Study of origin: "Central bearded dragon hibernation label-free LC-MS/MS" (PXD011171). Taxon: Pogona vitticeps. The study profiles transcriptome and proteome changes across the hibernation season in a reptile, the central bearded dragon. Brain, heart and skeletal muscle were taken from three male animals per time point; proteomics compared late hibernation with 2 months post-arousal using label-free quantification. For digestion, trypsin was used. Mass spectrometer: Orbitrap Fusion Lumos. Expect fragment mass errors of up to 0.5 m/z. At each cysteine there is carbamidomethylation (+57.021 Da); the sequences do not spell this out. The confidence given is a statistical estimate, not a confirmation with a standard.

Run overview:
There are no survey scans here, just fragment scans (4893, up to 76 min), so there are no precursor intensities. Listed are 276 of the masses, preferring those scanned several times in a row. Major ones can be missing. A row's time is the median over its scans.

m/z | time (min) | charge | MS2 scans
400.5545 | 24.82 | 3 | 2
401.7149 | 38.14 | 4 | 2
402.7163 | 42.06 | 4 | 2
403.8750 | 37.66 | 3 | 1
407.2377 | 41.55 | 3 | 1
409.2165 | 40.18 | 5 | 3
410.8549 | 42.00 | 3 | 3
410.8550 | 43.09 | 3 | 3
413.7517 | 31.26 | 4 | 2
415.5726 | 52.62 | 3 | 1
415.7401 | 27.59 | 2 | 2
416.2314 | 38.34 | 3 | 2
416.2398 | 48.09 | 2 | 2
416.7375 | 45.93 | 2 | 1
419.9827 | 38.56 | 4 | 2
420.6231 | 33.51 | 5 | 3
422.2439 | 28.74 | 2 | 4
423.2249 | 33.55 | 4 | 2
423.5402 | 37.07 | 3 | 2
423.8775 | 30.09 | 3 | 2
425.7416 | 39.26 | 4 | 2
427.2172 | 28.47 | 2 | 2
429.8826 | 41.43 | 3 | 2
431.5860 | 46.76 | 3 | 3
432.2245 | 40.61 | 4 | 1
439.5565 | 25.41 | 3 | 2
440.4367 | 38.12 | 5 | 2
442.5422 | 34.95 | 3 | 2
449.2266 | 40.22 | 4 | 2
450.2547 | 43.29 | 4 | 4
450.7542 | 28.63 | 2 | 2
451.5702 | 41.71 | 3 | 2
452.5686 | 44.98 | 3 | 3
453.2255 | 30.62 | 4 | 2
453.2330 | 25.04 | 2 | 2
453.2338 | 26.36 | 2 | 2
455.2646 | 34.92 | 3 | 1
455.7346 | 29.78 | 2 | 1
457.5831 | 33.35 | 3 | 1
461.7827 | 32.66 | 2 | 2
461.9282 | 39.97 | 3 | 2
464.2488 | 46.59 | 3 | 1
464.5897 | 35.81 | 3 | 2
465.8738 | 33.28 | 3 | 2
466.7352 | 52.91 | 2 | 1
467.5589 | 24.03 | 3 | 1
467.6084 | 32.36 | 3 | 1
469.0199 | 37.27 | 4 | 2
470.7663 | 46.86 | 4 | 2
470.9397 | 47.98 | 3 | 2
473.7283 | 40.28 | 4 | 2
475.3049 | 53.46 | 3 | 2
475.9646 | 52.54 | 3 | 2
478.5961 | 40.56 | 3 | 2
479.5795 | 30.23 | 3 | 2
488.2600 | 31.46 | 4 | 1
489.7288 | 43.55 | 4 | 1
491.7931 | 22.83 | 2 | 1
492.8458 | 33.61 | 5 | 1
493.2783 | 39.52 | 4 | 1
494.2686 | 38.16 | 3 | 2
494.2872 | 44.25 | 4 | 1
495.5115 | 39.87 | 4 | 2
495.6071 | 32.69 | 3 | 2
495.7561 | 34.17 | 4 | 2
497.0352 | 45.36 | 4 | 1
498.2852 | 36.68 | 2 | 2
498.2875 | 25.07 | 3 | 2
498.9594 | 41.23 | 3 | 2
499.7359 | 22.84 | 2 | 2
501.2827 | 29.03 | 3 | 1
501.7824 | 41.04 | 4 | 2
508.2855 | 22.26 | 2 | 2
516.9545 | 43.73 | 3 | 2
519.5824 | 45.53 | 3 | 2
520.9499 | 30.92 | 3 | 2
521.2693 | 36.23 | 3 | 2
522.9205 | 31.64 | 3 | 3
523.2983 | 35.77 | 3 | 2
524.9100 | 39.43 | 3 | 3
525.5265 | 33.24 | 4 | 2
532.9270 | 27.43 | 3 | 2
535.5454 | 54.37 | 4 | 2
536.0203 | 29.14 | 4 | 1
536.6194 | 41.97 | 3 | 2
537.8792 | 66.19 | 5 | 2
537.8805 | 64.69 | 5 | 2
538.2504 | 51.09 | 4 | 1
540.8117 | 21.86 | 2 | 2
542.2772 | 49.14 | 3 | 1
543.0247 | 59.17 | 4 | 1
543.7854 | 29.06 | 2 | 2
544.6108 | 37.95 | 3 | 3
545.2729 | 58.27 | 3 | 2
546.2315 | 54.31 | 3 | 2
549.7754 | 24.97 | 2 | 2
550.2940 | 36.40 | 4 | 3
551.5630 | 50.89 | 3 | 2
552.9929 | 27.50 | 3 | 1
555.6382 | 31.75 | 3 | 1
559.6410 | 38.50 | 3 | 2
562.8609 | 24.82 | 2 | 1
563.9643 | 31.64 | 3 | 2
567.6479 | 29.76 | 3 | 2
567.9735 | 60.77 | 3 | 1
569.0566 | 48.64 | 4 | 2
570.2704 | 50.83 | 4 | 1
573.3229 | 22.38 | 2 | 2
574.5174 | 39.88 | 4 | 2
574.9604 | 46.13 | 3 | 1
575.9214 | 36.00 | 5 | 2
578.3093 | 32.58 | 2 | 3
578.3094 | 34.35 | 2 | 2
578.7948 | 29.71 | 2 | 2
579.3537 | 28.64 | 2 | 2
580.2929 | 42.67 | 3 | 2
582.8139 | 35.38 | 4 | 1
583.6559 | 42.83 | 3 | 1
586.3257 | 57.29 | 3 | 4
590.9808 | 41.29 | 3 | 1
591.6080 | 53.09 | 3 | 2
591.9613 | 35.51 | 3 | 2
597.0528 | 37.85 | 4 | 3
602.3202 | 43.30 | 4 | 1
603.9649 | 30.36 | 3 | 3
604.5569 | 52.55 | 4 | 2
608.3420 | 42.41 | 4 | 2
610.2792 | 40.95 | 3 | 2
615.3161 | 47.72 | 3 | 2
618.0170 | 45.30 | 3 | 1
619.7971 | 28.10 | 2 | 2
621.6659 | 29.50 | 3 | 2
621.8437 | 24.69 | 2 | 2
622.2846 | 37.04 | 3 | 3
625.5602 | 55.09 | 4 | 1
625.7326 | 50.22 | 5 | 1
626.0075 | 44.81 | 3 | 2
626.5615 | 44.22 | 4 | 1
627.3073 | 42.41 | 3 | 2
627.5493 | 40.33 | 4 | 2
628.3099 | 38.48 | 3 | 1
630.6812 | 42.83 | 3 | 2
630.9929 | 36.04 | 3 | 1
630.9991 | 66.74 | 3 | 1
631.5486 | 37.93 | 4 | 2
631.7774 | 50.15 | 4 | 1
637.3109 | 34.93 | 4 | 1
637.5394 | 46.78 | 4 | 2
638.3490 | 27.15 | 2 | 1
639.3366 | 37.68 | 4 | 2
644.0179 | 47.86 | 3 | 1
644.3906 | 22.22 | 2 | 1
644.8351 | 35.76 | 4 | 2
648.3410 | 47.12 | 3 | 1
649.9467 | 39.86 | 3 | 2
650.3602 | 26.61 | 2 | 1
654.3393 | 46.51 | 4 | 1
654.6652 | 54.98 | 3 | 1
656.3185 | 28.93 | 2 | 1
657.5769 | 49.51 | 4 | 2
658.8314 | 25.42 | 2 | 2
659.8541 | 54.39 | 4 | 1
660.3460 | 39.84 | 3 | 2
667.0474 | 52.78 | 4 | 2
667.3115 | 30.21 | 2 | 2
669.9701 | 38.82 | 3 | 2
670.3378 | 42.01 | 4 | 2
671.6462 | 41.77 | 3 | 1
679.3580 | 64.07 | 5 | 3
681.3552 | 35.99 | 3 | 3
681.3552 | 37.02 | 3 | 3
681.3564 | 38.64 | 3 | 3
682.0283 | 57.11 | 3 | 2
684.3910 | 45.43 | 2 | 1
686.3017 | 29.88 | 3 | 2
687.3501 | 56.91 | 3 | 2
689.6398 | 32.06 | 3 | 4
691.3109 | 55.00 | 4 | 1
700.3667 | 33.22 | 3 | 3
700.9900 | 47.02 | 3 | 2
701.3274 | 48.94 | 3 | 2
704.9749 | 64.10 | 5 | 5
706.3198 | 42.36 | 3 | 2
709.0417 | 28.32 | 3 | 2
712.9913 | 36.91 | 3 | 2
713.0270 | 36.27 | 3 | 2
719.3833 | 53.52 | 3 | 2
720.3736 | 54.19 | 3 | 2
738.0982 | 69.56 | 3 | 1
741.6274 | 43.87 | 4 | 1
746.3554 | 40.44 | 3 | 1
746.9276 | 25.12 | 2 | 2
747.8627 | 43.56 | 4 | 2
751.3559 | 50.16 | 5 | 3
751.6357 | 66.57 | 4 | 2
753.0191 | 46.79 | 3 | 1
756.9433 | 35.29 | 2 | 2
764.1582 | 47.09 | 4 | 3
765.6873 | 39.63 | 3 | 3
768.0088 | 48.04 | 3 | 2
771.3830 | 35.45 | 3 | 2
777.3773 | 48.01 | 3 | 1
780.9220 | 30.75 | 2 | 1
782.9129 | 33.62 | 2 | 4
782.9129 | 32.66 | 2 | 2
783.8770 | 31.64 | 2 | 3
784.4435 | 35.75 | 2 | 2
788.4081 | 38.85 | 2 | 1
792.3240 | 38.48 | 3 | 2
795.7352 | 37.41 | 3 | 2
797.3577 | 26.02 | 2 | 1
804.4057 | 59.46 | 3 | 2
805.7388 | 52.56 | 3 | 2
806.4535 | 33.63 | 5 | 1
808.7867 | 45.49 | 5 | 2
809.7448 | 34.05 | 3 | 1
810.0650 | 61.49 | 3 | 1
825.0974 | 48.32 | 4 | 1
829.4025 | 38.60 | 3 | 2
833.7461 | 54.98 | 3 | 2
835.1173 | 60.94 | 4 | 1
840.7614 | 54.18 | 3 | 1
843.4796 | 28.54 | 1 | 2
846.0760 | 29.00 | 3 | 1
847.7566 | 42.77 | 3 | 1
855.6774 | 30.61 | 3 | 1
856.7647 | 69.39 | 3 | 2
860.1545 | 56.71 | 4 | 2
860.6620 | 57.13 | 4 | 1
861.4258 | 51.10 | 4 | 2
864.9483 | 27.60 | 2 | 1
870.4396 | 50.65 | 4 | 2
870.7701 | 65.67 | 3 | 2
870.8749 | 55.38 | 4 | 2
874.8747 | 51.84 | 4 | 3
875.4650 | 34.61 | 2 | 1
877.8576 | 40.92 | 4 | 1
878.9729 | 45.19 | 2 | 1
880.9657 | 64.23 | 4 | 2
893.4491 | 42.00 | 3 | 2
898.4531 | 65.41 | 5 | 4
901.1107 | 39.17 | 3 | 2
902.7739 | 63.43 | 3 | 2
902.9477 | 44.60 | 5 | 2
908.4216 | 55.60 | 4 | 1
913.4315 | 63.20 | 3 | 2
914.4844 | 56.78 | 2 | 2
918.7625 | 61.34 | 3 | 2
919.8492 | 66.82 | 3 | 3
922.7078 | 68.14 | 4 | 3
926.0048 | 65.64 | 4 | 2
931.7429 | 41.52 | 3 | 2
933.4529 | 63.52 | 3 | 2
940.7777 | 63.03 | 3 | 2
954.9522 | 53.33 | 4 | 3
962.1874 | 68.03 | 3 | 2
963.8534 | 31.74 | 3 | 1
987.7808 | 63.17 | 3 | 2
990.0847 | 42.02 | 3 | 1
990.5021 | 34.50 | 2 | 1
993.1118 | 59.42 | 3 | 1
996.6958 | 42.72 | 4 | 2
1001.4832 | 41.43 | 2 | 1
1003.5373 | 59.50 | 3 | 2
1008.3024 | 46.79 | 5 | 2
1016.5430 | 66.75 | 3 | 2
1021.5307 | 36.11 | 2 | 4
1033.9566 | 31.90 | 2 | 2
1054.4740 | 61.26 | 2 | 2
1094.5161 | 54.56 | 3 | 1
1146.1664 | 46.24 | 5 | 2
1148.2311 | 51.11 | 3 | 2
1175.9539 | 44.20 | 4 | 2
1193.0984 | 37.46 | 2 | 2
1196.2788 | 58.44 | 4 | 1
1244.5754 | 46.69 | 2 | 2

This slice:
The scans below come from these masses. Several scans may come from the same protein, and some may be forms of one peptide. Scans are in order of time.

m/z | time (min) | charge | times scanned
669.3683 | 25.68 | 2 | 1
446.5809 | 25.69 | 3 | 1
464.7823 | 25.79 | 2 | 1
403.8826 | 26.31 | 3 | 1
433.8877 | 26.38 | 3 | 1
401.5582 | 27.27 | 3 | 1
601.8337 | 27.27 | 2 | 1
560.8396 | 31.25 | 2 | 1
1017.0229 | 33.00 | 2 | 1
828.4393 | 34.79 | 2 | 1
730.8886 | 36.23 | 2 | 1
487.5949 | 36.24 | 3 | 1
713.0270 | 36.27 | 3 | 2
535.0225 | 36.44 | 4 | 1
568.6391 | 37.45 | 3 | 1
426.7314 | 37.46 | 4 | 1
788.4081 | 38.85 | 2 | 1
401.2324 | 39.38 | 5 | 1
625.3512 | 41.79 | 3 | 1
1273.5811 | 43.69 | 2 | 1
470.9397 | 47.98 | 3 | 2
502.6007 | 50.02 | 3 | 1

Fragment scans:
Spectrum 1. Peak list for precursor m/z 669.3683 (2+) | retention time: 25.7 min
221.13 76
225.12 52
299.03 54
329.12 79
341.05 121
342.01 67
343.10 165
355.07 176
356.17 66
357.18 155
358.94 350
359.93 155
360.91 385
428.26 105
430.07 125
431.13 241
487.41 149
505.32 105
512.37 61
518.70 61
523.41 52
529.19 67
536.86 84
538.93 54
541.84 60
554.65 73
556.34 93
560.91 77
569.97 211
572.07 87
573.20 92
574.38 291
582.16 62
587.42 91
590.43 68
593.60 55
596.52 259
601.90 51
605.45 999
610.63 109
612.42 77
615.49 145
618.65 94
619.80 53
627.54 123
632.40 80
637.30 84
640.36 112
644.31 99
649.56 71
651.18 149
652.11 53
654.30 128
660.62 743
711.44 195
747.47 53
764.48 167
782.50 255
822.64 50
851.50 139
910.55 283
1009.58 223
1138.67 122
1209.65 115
What each peak is: 487.41: y4; 574.38: y5; 711.44: y6; 782.50: y7; 910.55: y8; 1009.58: y9; 505.32: y9(2+); 1138.67: y10; 569.97: y10(2+); 1209.65: y11; 605.45: y11(2+); 329.12: b3; 428.26: b4; 556.34: b5; 627.54: b6; 764.48: b7; 851.50: b8; 560.91: y10-H2O(2+); 747.47: b7-NH3; 596.52: b11(2+) or y11-H2O(2+); 660.62: parent-H2O(2+)
Candidates:
#1 KAEVQAHSPSRK, probability 0.99
From: Microtubule-associated protein (MAP2, A0A6J0SJ26)

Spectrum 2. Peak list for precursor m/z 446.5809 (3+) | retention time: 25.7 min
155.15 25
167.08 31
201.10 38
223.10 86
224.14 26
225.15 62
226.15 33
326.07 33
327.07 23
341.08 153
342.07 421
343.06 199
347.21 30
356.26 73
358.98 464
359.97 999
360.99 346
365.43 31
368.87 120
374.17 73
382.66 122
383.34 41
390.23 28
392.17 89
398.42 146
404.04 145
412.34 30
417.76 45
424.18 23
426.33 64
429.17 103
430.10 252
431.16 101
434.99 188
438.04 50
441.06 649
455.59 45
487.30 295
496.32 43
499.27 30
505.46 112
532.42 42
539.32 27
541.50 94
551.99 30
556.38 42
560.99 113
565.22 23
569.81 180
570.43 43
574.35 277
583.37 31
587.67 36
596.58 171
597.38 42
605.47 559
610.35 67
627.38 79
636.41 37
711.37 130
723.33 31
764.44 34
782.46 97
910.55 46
The same neutral mass as scan 1, at another charge and at about the same time. Recurring here: that scan's y4, y5, y6, y7, y8, y9(2+), y10(2+) and y11(2+).
What each peak is: 390.23: y3; 487.30: y4; 574.35: y5; 711.37: y6; 356.26: y6(2+); 782.46: y7; 910.55: y8; 505.46: y9(2+); 569.81: y10(2+); 605.47: y11(2+); 404.04: y11(3+); 627.38: b6; 764.44: b7; 426.33: b8(2+); 560.99: y10-H2O(2+); 539.32: b5-NH3; 382.66: b7(2+) or y7-H2O(2+); 392.17: y7(2+) or b11-H2O(3+); 596.58: b11(2+) or y11-H2O(2+)
Candidates:
#1 KAEVQAHSPSRK, probability 0.99
From: Microtubule-associated protein (MAP2, A0A6J0SJ26)

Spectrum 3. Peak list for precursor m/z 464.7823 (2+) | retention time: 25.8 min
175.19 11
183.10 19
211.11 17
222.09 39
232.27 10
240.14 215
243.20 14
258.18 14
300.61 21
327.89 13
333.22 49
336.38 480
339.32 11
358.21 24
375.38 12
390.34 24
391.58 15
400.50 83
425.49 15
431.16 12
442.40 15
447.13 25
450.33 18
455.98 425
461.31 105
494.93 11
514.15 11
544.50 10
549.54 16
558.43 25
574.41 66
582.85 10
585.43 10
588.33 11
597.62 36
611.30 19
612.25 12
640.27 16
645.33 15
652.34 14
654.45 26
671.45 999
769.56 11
What each peak is: 333.22: y3; 461.31: y4; 574.41: y5; 671.45: y6; 336.38: y6(2+); 400.50: y7(2+); 222.09: y4-H2O(2+); 654.45: y6-NH3; 240.14: b2-H2O; 455.98: parent-H2O(2+)
Candidates:
#1 EKPLKTGR, probability 0.99
From: Microtubule-associated protein (MAP2, A0A6J0SJ26)

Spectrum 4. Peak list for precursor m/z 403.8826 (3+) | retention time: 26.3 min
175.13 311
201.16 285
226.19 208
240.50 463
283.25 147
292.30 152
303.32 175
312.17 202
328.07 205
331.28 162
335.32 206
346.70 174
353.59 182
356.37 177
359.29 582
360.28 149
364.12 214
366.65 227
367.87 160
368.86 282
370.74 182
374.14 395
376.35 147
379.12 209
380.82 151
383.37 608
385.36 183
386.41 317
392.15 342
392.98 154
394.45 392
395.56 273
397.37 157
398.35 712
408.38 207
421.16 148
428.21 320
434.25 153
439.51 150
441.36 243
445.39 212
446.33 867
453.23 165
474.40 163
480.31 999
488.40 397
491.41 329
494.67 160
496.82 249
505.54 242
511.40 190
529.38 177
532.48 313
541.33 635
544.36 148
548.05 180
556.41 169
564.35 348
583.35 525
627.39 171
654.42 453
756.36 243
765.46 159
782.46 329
Against scan 2, the neutral mass is about 128.09 Da lighter. Shared peaks include that scan's b6. Shifted by that mass, divided by the ion's charge: that scan's y4 to 359.29 (y3 here), y5 to 446.33 (y4 here), y6 to 583.35 (y5 here), y6(2+) to 292.30 (y5(2+) here), y7 to 654.42 (y6 here).
What each peak is: 175.13: y1; 359.29: y3; 446.33: y4; 583.35: y5; 292.30: y5(2+); 654.42: y6; 782.46: y7; 392.15: y7(2+); 441.36: y8(2+); 541.33: y10(2+); 556.41: b5; 627.39: b6; 312.17: b3-NH3; 360.28: y3 isotope
Candidates:
#1 KAEVQAHSPSR, probability 0.99
From: Microtubule-associated protein (MAP2, A0A6J0SJ26)

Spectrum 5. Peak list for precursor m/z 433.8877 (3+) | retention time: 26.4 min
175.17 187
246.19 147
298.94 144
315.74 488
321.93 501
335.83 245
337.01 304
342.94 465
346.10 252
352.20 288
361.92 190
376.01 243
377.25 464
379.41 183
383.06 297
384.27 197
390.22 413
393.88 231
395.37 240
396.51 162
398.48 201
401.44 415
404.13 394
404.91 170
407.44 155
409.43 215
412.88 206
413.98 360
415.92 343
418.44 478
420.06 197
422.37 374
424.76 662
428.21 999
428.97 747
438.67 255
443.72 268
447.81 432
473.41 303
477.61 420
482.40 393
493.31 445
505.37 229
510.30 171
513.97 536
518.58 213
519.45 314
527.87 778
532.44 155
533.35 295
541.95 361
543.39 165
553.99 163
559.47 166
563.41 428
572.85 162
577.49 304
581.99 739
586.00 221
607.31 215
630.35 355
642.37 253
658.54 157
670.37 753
What each peak is: 246.19: y2; 493.31: y4; 630.35: y5; 315.74: y5(2+); 420.06: y7(2+); 581.99: y10(2+); 533.35: b5; 670.37: b6; 335.83: b6(2+); 404.13: b7(2+); 447.81: b8(2+); 527.87: b9(2+); 577.49: b10(2+); 428.21: parent-H2O(3+)
Candidates:
#1 HARPAHHSCVK, probability 0.99
From: Microtubule-associated protein (MAP2, A0A6J0SJ26)

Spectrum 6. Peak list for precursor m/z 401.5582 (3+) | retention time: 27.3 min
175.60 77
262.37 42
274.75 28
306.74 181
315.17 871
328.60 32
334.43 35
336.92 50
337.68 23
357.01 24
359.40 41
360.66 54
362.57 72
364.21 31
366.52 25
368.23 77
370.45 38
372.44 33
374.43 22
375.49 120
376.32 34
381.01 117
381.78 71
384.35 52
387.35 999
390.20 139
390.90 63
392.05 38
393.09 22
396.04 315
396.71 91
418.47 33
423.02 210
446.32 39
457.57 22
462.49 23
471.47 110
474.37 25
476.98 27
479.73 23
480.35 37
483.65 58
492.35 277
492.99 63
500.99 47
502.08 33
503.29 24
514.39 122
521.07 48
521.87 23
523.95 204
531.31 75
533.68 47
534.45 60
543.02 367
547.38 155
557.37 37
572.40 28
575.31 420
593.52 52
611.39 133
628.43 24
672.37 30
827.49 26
What each peak is: 531.31: y4; 628.43: y5; 315.17: y5(2+); 423.02: y7(2+); 446.32: b4; 575.31: b5; 672.37: b6; 471.47: b8(2+); 514.39: y4-NH3; 611.39: y5-NH3
Candidates:
#1 TTRSEPIRSR, probability 0.99
From: Microtubule-associated protein (MAP2, A0A6J0SJ26)

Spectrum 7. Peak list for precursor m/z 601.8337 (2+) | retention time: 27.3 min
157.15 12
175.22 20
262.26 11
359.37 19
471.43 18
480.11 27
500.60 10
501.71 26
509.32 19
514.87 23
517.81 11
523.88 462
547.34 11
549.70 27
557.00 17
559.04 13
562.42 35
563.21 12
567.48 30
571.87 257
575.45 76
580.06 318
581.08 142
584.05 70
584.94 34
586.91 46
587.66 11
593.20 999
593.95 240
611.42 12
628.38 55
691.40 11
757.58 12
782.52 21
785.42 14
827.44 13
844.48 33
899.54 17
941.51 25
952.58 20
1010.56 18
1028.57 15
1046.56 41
What each peak is: 628.38: y5; 844.48: y7; 575.45: b5; 941.51: b8; 514.87: b9(2+); 593.20: parent-H2O(2+)
Candidates:
#1 TTRSEPIRSR, probability 0.99
From: Microtubule-associated protein (MAP2, A0A6J0SJ26)

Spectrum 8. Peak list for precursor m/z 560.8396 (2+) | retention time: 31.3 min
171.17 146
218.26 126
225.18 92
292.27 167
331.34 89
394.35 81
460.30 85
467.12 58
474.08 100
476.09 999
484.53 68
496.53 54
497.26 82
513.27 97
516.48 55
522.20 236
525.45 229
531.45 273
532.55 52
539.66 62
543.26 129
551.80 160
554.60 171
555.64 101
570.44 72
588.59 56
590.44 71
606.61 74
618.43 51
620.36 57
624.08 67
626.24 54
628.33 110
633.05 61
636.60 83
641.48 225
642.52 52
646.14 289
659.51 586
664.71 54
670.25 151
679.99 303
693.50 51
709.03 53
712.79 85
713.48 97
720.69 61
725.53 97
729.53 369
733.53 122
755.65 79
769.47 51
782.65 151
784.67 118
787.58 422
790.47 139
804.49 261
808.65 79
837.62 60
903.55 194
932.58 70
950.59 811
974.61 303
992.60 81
What each peak is: 218.26: y2; 331.34: y3; 460.30: y4; 531.45: y5; 659.51: y6; 787.58: y7; 394.35: y7(2+); 950.59: y8; 476.09: y8(2+); 525.45: y9(2+); 171.17: b2; 590.44: b5; 790.47: b7; 903.55: b8; 974.61: b9; 641.48: y6-H2O; 769.47: y7-H2O; 932.58: y8-H2O; 551.80: parent-H2O(2+); 532.55: y5 isotope
Candidates:
#1 AVYKKAELAK, probability 0.99
From: Microtubule-associated protein (MAP2, A0A6J0SJ26)

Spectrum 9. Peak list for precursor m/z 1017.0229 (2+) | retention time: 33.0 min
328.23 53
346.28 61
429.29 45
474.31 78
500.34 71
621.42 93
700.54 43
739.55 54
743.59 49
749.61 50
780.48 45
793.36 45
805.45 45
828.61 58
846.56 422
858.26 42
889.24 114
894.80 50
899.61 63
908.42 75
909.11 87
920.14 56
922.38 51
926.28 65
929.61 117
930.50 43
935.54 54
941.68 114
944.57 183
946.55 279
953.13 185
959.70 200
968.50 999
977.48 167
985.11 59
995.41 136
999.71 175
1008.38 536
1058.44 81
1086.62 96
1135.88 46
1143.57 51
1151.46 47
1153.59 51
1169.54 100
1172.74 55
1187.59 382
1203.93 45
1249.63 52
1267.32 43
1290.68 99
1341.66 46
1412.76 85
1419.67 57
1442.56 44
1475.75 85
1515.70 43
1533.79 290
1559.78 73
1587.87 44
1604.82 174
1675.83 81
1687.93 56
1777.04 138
What each peak is: 346.28: y3; 474.31: y4; 621.42: y5; 749.61: y7; 846.56: y8; 1290.68: y12; 1419.67: y13; 1533.79: y15; 1604.82: y16; 1675.83: y17; 1777.04: y18; 889.24: y18(2+); 953.13: y19(2+); 429.29: b4; 500.34: b5; 743.59: b8; 1086.62: b11; 1187.59: b12; 1341.66: b14; 1412.76: b15; 1559.78: b16; 780.48: b16(2+); 1687.93: b17; 328.23: y3-H2O; 828.61: y8-H2O; 929.61: y9-H2O; 1172.74: y11-NH3; 1515.70: y15-H2O; 1587.87: y16-NH3; 1169.54: b12-H2O; 1008.38: parent-H2O(2+)
Candidates:
#1 KQTAAGGETNQTPGAFKQAK, probability 0.99
From: Microtubule-associated protein (MAP2, A0A6J0SJ26)

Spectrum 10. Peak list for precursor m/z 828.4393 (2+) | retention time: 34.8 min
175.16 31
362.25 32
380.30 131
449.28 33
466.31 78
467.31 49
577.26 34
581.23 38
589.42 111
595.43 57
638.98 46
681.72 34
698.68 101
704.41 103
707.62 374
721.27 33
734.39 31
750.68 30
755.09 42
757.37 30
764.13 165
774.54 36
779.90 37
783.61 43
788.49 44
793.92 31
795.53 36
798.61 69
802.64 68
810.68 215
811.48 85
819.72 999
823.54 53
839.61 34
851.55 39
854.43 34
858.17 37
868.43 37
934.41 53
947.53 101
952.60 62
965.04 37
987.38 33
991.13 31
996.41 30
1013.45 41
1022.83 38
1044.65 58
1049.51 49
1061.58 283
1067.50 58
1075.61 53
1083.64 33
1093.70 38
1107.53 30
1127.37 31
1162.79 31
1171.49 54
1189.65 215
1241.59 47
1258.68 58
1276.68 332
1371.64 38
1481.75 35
What each peak is: 175.16: y1; 589.42: y5; 704.41: y6; 947.53: y8; 1061.58: y9; 1189.65: y10; 1276.68: y11; 638.98: y11(2+); 707.62: y12(2+); 764.13: y13(2+); 380.30: b3; 952.60: b8; 1067.50: b9; 1481.75: b13; 1044.65: y9-NH3; 1258.68: y11-H2O; 698.68: y12-H2O(2+); 362.25: b3-H2O; 449.28: b4-H2O; 577.26: b5-H2O; 934.41: b8-H2O; 1049.51: b9-H2O; 819.72: parent-H2O(2+)
Candidates:
#1 ELHSKNKDDLTLSR, probability 0.99
From: Microtubule-associated protein (MAP2, A0A6J0SJ26)

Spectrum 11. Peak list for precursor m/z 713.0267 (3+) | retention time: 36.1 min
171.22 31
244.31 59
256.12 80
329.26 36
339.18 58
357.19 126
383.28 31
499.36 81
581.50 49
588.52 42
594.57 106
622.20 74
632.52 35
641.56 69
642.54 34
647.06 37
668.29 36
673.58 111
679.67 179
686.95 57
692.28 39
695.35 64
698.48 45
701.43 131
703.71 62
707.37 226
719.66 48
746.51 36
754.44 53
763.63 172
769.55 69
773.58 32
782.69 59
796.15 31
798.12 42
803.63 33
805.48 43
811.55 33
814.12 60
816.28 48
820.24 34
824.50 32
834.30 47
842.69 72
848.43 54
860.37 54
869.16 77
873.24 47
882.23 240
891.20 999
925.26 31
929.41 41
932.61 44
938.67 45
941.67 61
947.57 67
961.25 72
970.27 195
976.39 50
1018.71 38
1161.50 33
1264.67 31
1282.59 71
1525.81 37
What each peak is: 244.31: y2; 499.36: y5; 1525.81: y14; 763.63: y14(2+); 814.12: y15(2+); 842.69: y16(2+); 891.20: y17(2+); 594.57: y17(3+); 941.67: y18(2+); 970.27: y19(2+); 1018.71: y20(2+); 679.67: y20(3+); 256.12: b3; 357.19: b4; 769.55: b15(2+); 947.57: b19(2+); 882.23: y17-H2O(2+); 673.58: y20-H2O(3+); 339.18: b4-H2O; 171.22: a2; 707.37: parent-H2O(3+)
Candidates:
#1 TPGTPGTPSYSRTPHTPGTPK, probability 0.99
From: Microtubule-associated protein (MAP2, A0A6J0SJ26)

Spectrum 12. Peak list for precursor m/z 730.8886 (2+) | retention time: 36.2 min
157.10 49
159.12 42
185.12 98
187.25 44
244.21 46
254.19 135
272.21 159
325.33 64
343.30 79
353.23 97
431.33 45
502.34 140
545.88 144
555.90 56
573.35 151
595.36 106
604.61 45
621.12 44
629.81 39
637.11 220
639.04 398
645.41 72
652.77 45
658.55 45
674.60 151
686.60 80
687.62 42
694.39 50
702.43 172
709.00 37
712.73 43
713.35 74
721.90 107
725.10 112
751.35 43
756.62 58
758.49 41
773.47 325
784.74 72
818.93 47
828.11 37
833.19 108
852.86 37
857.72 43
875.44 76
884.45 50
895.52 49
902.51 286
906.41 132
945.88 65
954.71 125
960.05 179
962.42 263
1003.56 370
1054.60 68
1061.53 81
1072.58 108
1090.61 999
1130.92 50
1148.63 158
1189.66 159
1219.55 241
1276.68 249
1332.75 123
What each peak is: 431.33: y3; 502.34: y4; 573.35: y5; 702.43: y6; 773.47: y7; 902.51: y8; 1003.56: y9; 1090.61: y10; 545.88: y10(2+); 1189.66: y11; 595.36: y11(2+); 1276.68: y12; 639.04: y12(2+); 674.60: y13(2+); 185.12: b2; 272.21: b3; 884.45: y8-H2O; 1072.58: y10-H2O; 254.19: b3-H2O; 353.23: b4-H2O; 157.10: a2; 244.21: a3; 343.30: a4; 721.90: parent-H2O(2+)
Candidates:
#1 LASVSTEAEAAQRK, probability 0.99
From: Microtubule-associated protein (MAP2, A0A6J0SJ26)

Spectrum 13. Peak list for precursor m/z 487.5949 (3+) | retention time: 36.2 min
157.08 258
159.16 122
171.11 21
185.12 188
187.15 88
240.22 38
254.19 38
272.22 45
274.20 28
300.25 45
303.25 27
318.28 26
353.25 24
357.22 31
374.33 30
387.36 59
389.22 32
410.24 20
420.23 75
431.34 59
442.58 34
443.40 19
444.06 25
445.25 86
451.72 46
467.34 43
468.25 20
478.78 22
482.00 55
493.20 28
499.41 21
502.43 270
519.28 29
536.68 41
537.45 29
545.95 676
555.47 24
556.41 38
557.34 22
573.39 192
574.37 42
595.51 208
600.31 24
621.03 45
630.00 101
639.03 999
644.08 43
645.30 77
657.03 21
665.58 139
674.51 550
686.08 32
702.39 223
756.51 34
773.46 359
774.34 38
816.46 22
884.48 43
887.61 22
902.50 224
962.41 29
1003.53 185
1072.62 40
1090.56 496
The same neutral mass as scan 12, in a different charge state and at about the same time. The peaks in common include that scan's y7, y8, y9, y10, y10(2+), y11(2+), y12(2+) and y13(2+).
What each peak is: 303.25: y2; 431.34: y3; 573.39: y5; 702.39: y6; 773.46: y7; 387.36: y7(2+); 902.50: y8; 451.72: y8(2+); 1003.53: y9; 1090.56: y10; 545.95: y10(2+); 595.51: y11(2+); 639.03: y12(2+); 674.51: y13(2+); 185.12: b2; 272.22: b3; 884.48: y8-H2O; 630.00: y12-H2O(2+); 665.58: y13-H2O(2+); 254.19: b3-H2O; 353.25: b4-H2O; 157.08: a2; 502.43: y4 or y9(2+); 574.37: y5 isotope; 774.34: y7 isotope
Candidates:
#1 LASVSTEAEAAQRK, probability 0.99
From: Microtubule-associated protein (MAP2, A0A6J0SJ26)

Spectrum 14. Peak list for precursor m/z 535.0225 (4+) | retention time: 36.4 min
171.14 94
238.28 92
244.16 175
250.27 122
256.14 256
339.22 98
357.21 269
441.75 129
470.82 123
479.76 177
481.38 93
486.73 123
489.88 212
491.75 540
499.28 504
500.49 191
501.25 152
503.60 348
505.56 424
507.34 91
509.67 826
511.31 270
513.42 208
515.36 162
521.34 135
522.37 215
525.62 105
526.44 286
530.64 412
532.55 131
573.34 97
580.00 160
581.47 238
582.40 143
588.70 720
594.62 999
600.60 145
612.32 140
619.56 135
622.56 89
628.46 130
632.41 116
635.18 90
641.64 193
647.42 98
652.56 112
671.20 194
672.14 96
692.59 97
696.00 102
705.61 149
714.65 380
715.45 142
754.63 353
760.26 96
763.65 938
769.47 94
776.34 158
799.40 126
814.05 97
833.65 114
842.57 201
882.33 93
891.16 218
The same neutral mass as scan 11, at another charge and at about the same time. Shared peaks include scan 11's b15(2+), y2, y5, y14(2+), y15(2+), y16(2+), y17(2+) and y17(3+).
What each peak is: 244.16: y2; 499.28: y5; 714.65: y13(2+); 763.65: y14(2+); 509.67: y14(3+); 814.05: y15(2+); 842.57: y16(2+); 891.16: y17(2+); 594.62: y17(3+); 256.14: b3; 357.21: b4; 511.31: b6; 612.32: b7; 652.56: b13(2+); 769.47: b15(2+); 339.22: b4-H2O; 171.14: a2; 530.64: parent-H2O(4+)
Candidates:
#1 TPGTPGTPSYSRTPHTPGTPK, probability 0.99
From: Microtubule-associated protein (MAP2, A0A6J0SJ26)

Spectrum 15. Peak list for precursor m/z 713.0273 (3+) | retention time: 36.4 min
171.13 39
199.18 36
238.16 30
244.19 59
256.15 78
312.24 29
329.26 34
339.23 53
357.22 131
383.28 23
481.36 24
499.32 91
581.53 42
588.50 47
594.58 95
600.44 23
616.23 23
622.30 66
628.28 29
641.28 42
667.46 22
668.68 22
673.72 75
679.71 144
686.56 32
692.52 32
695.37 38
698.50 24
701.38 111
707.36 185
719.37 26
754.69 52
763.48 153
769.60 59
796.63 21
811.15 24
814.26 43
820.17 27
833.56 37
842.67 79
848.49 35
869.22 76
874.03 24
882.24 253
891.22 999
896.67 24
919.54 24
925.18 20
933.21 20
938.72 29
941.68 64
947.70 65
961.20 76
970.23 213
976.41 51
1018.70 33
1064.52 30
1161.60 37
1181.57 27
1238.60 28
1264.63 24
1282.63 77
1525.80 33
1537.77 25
Same neutral mass as scan 14, at another charge and at about the same time. Shared peaks include scan 14's b4, b15(2+), y2, y5, y14(2+), y16(2+), y17(2+) and y17(3+).
What each peak is: 244.19: y2; 499.32: y5; 600.44: y6; 1525.80: y14; 763.48: y14(2+); 842.67: y16(2+); 891.22: y17(2+); 594.58: y17(3+); 941.68: y18(2+); 970.23: y19(2+); 1018.70: y20(2+); 679.71: y20(3+); 199.18: b2; 256.15: b3; 357.22: b4; 1537.77: b15; 769.60: b15(2+); 820.17: b16(2+); 947.70: b19(2+); 481.36: y5-H2O; 719.37: y7-H2O; 882.24: y17-H2O(2+); 238.16: b3-H2O; 339.23: b4-H2O; 171.13: a2; 707.36: parent-H2O(3+)
Candidates:
#1 TPGTPGTPSYSRTPHTPGTPK, probability 0.99
From: Microtubule-associated protein (MAP2, A0A6J0SJ26)

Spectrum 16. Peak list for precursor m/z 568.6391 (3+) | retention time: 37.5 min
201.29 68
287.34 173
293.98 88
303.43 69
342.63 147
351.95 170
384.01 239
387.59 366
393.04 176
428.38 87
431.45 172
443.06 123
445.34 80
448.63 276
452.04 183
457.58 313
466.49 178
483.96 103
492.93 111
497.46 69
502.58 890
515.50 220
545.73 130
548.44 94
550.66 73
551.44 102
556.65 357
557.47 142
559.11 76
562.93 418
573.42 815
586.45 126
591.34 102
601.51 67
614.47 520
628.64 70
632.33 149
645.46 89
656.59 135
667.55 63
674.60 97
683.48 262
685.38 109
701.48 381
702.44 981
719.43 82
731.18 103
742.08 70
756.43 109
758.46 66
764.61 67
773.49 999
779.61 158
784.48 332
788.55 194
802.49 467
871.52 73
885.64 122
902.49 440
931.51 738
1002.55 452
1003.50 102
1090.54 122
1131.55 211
Compared with scan 13, this peptide measures about 243.13 Da heavier. Recurring here: that scan's y5, y6, y7, y8, y8(2+), y10, y10(2+) and y13(2+). Moved by the same mass: that scan's b2 to 428.38 (b4 here).
What each peak is: 303.43: y2; 431.45: y3; 573.42: y5; 287.34: y5(2+); 702.44: y6; 773.49: y7; 902.49: y8; 452.04: y8(2+); 502.58: y9(2+); 1090.54: y10; 545.73: y10(2+); 674.60: y13(2+); 731.18: y14(2+); 428.38: b4; 614.47: b6; 802.49: b8; 931.51: b9; 466.49: b9(2+); 1002.55: b10; 1131.55: b11; 779.61: b15(2+); 685.38: y6-NH3; 756.43: y7-NH3; 497.46: b5-H2O; 683.48: b7-H2O; 784.48: b8-H2O; 492.93: b10-H2O(2+); 586.45: a6 or y11-H2O(2+); 701.48: b7 or b14(2+); 562.93: parent-H2O(3+)
Candidates:
#1 SRLASVSTEAEAAQRK, probability 0.99
From: Microtubule-associated protein (MAP2, A0A6J0SJ26)

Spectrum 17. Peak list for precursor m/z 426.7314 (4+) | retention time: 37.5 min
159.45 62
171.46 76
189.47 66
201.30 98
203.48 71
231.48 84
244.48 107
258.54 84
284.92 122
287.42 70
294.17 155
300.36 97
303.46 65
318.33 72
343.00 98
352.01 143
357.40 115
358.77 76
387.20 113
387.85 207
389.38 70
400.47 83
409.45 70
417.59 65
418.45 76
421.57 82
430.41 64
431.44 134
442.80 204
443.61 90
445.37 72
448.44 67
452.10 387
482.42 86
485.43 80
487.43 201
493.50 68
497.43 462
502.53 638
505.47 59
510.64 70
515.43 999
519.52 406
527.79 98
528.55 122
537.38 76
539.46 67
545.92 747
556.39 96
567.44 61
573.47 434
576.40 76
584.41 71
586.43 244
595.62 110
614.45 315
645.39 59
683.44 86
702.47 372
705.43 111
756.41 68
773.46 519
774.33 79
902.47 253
The same neutral mass as scan 16, in a different charge state and at about the same time. Shared peaks include scan 16's y3, y5, y5(2+), y6, y7, y8, y8(2+) and y10(2+).
What each peak is: 303.46: y2; 431.44: y3; 573.47: y5; 287.42: y5(2+); 702.47: y6; 773.46: y7; 902.47: y8; 452.10: y8(2+); 545.92: y10(2+); 595.62: y11(2+); 357.40: b3; 515.43: b5; 258.54: b5(2+); 614.45: b6; 485.43: y4-NH3; 556.39: y5-NH3; 497.43: b5-H2O; 683.44: b7-H2O; 400.47: a4; 487.43: a5; 502.53: y4 or y9(2+); 586.43: y11-H2O(2+) or a6; 774.33: y7 isotope
Candidates:
#1 SRLASVSTEAEAAQRK, probability 0.99
From: Microtubule-associated protein (MAP2, A0A6J0SJ26)

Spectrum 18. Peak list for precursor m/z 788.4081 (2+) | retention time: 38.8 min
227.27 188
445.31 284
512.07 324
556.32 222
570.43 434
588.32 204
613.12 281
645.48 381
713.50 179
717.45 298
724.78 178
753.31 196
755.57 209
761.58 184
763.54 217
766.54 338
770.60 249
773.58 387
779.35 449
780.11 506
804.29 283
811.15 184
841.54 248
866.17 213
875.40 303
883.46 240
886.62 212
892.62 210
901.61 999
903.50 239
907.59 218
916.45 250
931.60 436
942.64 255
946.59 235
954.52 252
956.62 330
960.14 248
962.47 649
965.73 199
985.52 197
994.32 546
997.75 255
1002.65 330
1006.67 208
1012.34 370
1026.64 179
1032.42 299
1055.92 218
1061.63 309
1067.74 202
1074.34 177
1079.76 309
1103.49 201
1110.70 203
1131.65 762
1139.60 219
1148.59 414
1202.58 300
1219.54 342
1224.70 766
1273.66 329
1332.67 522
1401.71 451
Compared with scan 16, the neutral mass is about 128.09 Da lighter. The peaks in common include scan 16's b9, b10 and b11. Moved by the same mass: scan 16's y5 to 445.31 (y4 here), y7 to 645.48 (y6 here), y10 to 962.47 (y9 here).
What each peak is: 445.31: y4; 645.48: y6; 875.40: y8; 962.47: y9; 1061.63: y10; 1148.59: y11; 1219.54: y12; 1332.67: y13; 931.60: b9; 1002.65: b10; 1131.65: b11; 1202.58: b12; 1273.66: b13; 1401.71: b14; 556.32: y5-H2O; 227.27: b2-NH3; 985.52: b10-NH3; 903.50: a9; 779.35: parent-H2O(2+)
Candidates:
#1 SRLASVSTEAEAAQR, probability 0.99
From: Microtubule-associated protein (MAP2, A0A6J0SJ26)

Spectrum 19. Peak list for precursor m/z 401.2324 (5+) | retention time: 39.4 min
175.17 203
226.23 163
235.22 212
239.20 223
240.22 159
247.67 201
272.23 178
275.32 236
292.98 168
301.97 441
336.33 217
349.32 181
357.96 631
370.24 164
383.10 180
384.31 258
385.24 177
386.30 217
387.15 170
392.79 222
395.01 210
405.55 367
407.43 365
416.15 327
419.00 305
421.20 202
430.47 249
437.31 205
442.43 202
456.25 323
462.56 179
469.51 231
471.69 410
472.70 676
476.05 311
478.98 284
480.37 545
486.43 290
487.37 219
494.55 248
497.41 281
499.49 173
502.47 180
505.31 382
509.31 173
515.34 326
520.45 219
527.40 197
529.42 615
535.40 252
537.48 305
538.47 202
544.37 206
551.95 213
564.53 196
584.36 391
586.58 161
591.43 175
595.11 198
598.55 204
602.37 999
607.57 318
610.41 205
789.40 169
What each peak is: 275.32: y2; 505.31: y4; 602.37: y5; 301.97: y5(2+); 607.57: y11(2+); 405.55: y11(3+); 471.69: y13(3+); 437.31: b4; 591.43: b6; 789.40: b8; 595.11: b12(2+)
Candidates:
#1 TPHTPGTPKSAILVPTEKK, probability 0.98
From: Microtubule-associated protein (MAP2, A0A6J0SJ26)

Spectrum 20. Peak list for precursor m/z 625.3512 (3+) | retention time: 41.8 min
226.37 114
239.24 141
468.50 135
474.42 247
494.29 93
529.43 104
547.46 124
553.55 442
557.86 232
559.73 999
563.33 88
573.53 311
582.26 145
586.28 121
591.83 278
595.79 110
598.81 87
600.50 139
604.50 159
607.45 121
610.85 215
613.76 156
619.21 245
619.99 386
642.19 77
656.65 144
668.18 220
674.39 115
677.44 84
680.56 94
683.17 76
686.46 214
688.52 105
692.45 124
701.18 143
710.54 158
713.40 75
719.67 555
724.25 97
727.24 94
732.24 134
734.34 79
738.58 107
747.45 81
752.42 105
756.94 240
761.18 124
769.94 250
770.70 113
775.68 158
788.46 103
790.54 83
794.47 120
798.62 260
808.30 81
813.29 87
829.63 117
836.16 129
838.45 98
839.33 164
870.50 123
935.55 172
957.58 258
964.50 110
What each peak is: 474.42: y4; 573.53: y5; 686.46: y6; 870.50: y8; 957.58: y9; 719.67: y14(2+); 769.94: y15(2+); 559.73: y16(3+); 692.45: b7; 701.18: b14(2+); 674.39: b7-H2O
Candidates:
#1 TPHTPGTPKSAILVPTEK, probability 0.99
From: Microtubule-associated protein (MAP2, A0A6J0SJ26)

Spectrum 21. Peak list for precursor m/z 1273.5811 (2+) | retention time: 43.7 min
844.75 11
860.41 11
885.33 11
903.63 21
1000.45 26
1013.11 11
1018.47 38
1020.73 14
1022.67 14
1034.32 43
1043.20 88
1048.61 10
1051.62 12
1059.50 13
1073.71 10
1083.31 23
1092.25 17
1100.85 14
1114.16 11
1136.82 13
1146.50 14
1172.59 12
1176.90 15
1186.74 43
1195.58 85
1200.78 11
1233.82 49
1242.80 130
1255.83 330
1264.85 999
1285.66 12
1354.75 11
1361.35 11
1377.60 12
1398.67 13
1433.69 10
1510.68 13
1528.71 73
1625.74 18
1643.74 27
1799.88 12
What each peak is: 1528.71: y14; 1643.74: y15; 1043.20: y18(2+); 903.63: b8; 1018.47: b9; 1186.74: b22(2+); 1000.45: b9-H2O; 1264.85: parent-H2O(2+)
Candidates:
#1 GMSADRERDENSFSLNSTTSSVR, probability 0.90
From: Microtubule-associated protein (MAP2, A0A6J0SJ26)

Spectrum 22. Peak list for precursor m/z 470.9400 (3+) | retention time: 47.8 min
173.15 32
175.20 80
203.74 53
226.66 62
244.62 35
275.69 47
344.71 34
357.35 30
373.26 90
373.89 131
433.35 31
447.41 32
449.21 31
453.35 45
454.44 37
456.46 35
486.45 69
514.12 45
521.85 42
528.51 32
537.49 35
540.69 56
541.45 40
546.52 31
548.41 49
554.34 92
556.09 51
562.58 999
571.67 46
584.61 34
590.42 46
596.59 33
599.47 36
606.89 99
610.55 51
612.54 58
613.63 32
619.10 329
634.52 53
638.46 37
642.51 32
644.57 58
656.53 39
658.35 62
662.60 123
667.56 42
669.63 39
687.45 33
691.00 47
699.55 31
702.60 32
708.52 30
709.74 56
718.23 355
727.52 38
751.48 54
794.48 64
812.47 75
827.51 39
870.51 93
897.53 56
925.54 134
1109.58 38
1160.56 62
What each peak is: 175.20: y1; 373.26: y3; 486.45: y4; 599.47: y5; 870.51: y8; 562.58: y10(2+); 662.60: y12(2+); 638.46: b6; 812.47: b8; 925.54: b9; 794.48: b8-H2O; 619.10: y11(2+) or b12(2+)
Candidates:
#1 SSLPRPSSIIPTR, probability 0.99
From: Microtubule-associated protein (MAP2, A0A6J0SJ26)

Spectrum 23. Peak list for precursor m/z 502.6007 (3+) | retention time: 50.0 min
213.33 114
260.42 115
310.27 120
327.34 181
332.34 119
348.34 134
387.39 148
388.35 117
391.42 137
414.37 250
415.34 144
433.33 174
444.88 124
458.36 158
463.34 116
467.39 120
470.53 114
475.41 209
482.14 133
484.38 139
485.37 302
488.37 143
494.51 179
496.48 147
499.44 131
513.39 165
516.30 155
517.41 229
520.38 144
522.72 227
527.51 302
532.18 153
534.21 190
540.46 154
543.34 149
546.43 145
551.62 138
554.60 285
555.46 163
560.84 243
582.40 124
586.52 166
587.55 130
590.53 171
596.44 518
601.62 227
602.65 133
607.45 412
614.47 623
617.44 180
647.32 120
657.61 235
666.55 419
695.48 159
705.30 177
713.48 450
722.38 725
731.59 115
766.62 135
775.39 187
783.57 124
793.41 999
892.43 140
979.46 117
What each peak is: 260.42: y2; 391.42: y3; 520.38: y4; 607.45: y5; 722.38: y6; 793.41: y7; 596.44: y11(2+); 414.37: b4; 527.51: b5; 614.47: b6; 713.48: b7; 695.48: b7-H2O; 499.44: a5
Candidates:
#1 KGEVLSVADSEMLK, probability 0.99
From: Microtubule-associated protein (MAP2, A0A6J0SJ26)

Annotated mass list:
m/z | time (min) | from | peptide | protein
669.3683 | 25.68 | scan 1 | KAEVQAHSPSRK | MAP2
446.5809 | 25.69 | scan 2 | KAEVQAHSPSRK | MAP2
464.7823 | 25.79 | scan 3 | EKPLKTGR | MAP2
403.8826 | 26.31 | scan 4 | KAEVQAHSPSR | MAP2
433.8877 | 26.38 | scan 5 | HARPAHHSCVK | MAP2
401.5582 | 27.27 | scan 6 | TTRSEPIRSR | MAP2
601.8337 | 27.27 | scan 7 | TTRSEPIRSR | MAP2
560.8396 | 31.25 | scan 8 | AVYKKAELAK | MAP2
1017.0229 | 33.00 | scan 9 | KQTAAGGETNQTPGAFKQAK | MAP2
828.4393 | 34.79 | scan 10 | ELHSKNKDDLTLSR | MAP2
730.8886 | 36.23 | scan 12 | LASVSTEAEAAQRK | MAP2
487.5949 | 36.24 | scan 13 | LASVSTEAEAAQRK | MAP2
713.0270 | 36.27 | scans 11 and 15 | TPGTPGTPSYSRTPHTPGTPK | MAP2
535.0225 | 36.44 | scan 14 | TPGTPGTPSYSRTPHTPGTPK | MAP2
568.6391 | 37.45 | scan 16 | SRLASVSTEAEAAQRK | MAP2
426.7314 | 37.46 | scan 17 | SRLASVSTEAEAAQRK | MAP2
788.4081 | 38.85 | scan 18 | SRLASVSTEAEAAQR | MAP2
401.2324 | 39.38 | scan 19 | TPHTPGTPKSAILVPTEKK | MAP2
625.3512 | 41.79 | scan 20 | TPHTPGTPKSAILVPTEK | MAP2
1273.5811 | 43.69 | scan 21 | GMSADRERDENSFSLNSTTSSVR | MAP2
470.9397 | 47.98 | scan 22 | SSLPRPSSIIPTR | MAP2
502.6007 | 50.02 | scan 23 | KGEVLSVADSEMLK | MAP2

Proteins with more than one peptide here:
- Scans 1, 2, 3, 4, 5, 6, 7, 8, 9, 10, 11, 12, 13, 14, 15, 16, 17, 18, 19, 20, 21, 22 and 23: 17 peptides of Microtubule-associated protein (MAP2, A0A6J0SJ26). These scans cover residues 606-619, 734-747, 878-893, 1550-1557, 1585-1606, 1615-1625, 1627-1646, 1661-1673, 1675-1697, 1699-1708 and 1737-1767 of its 1982 residues.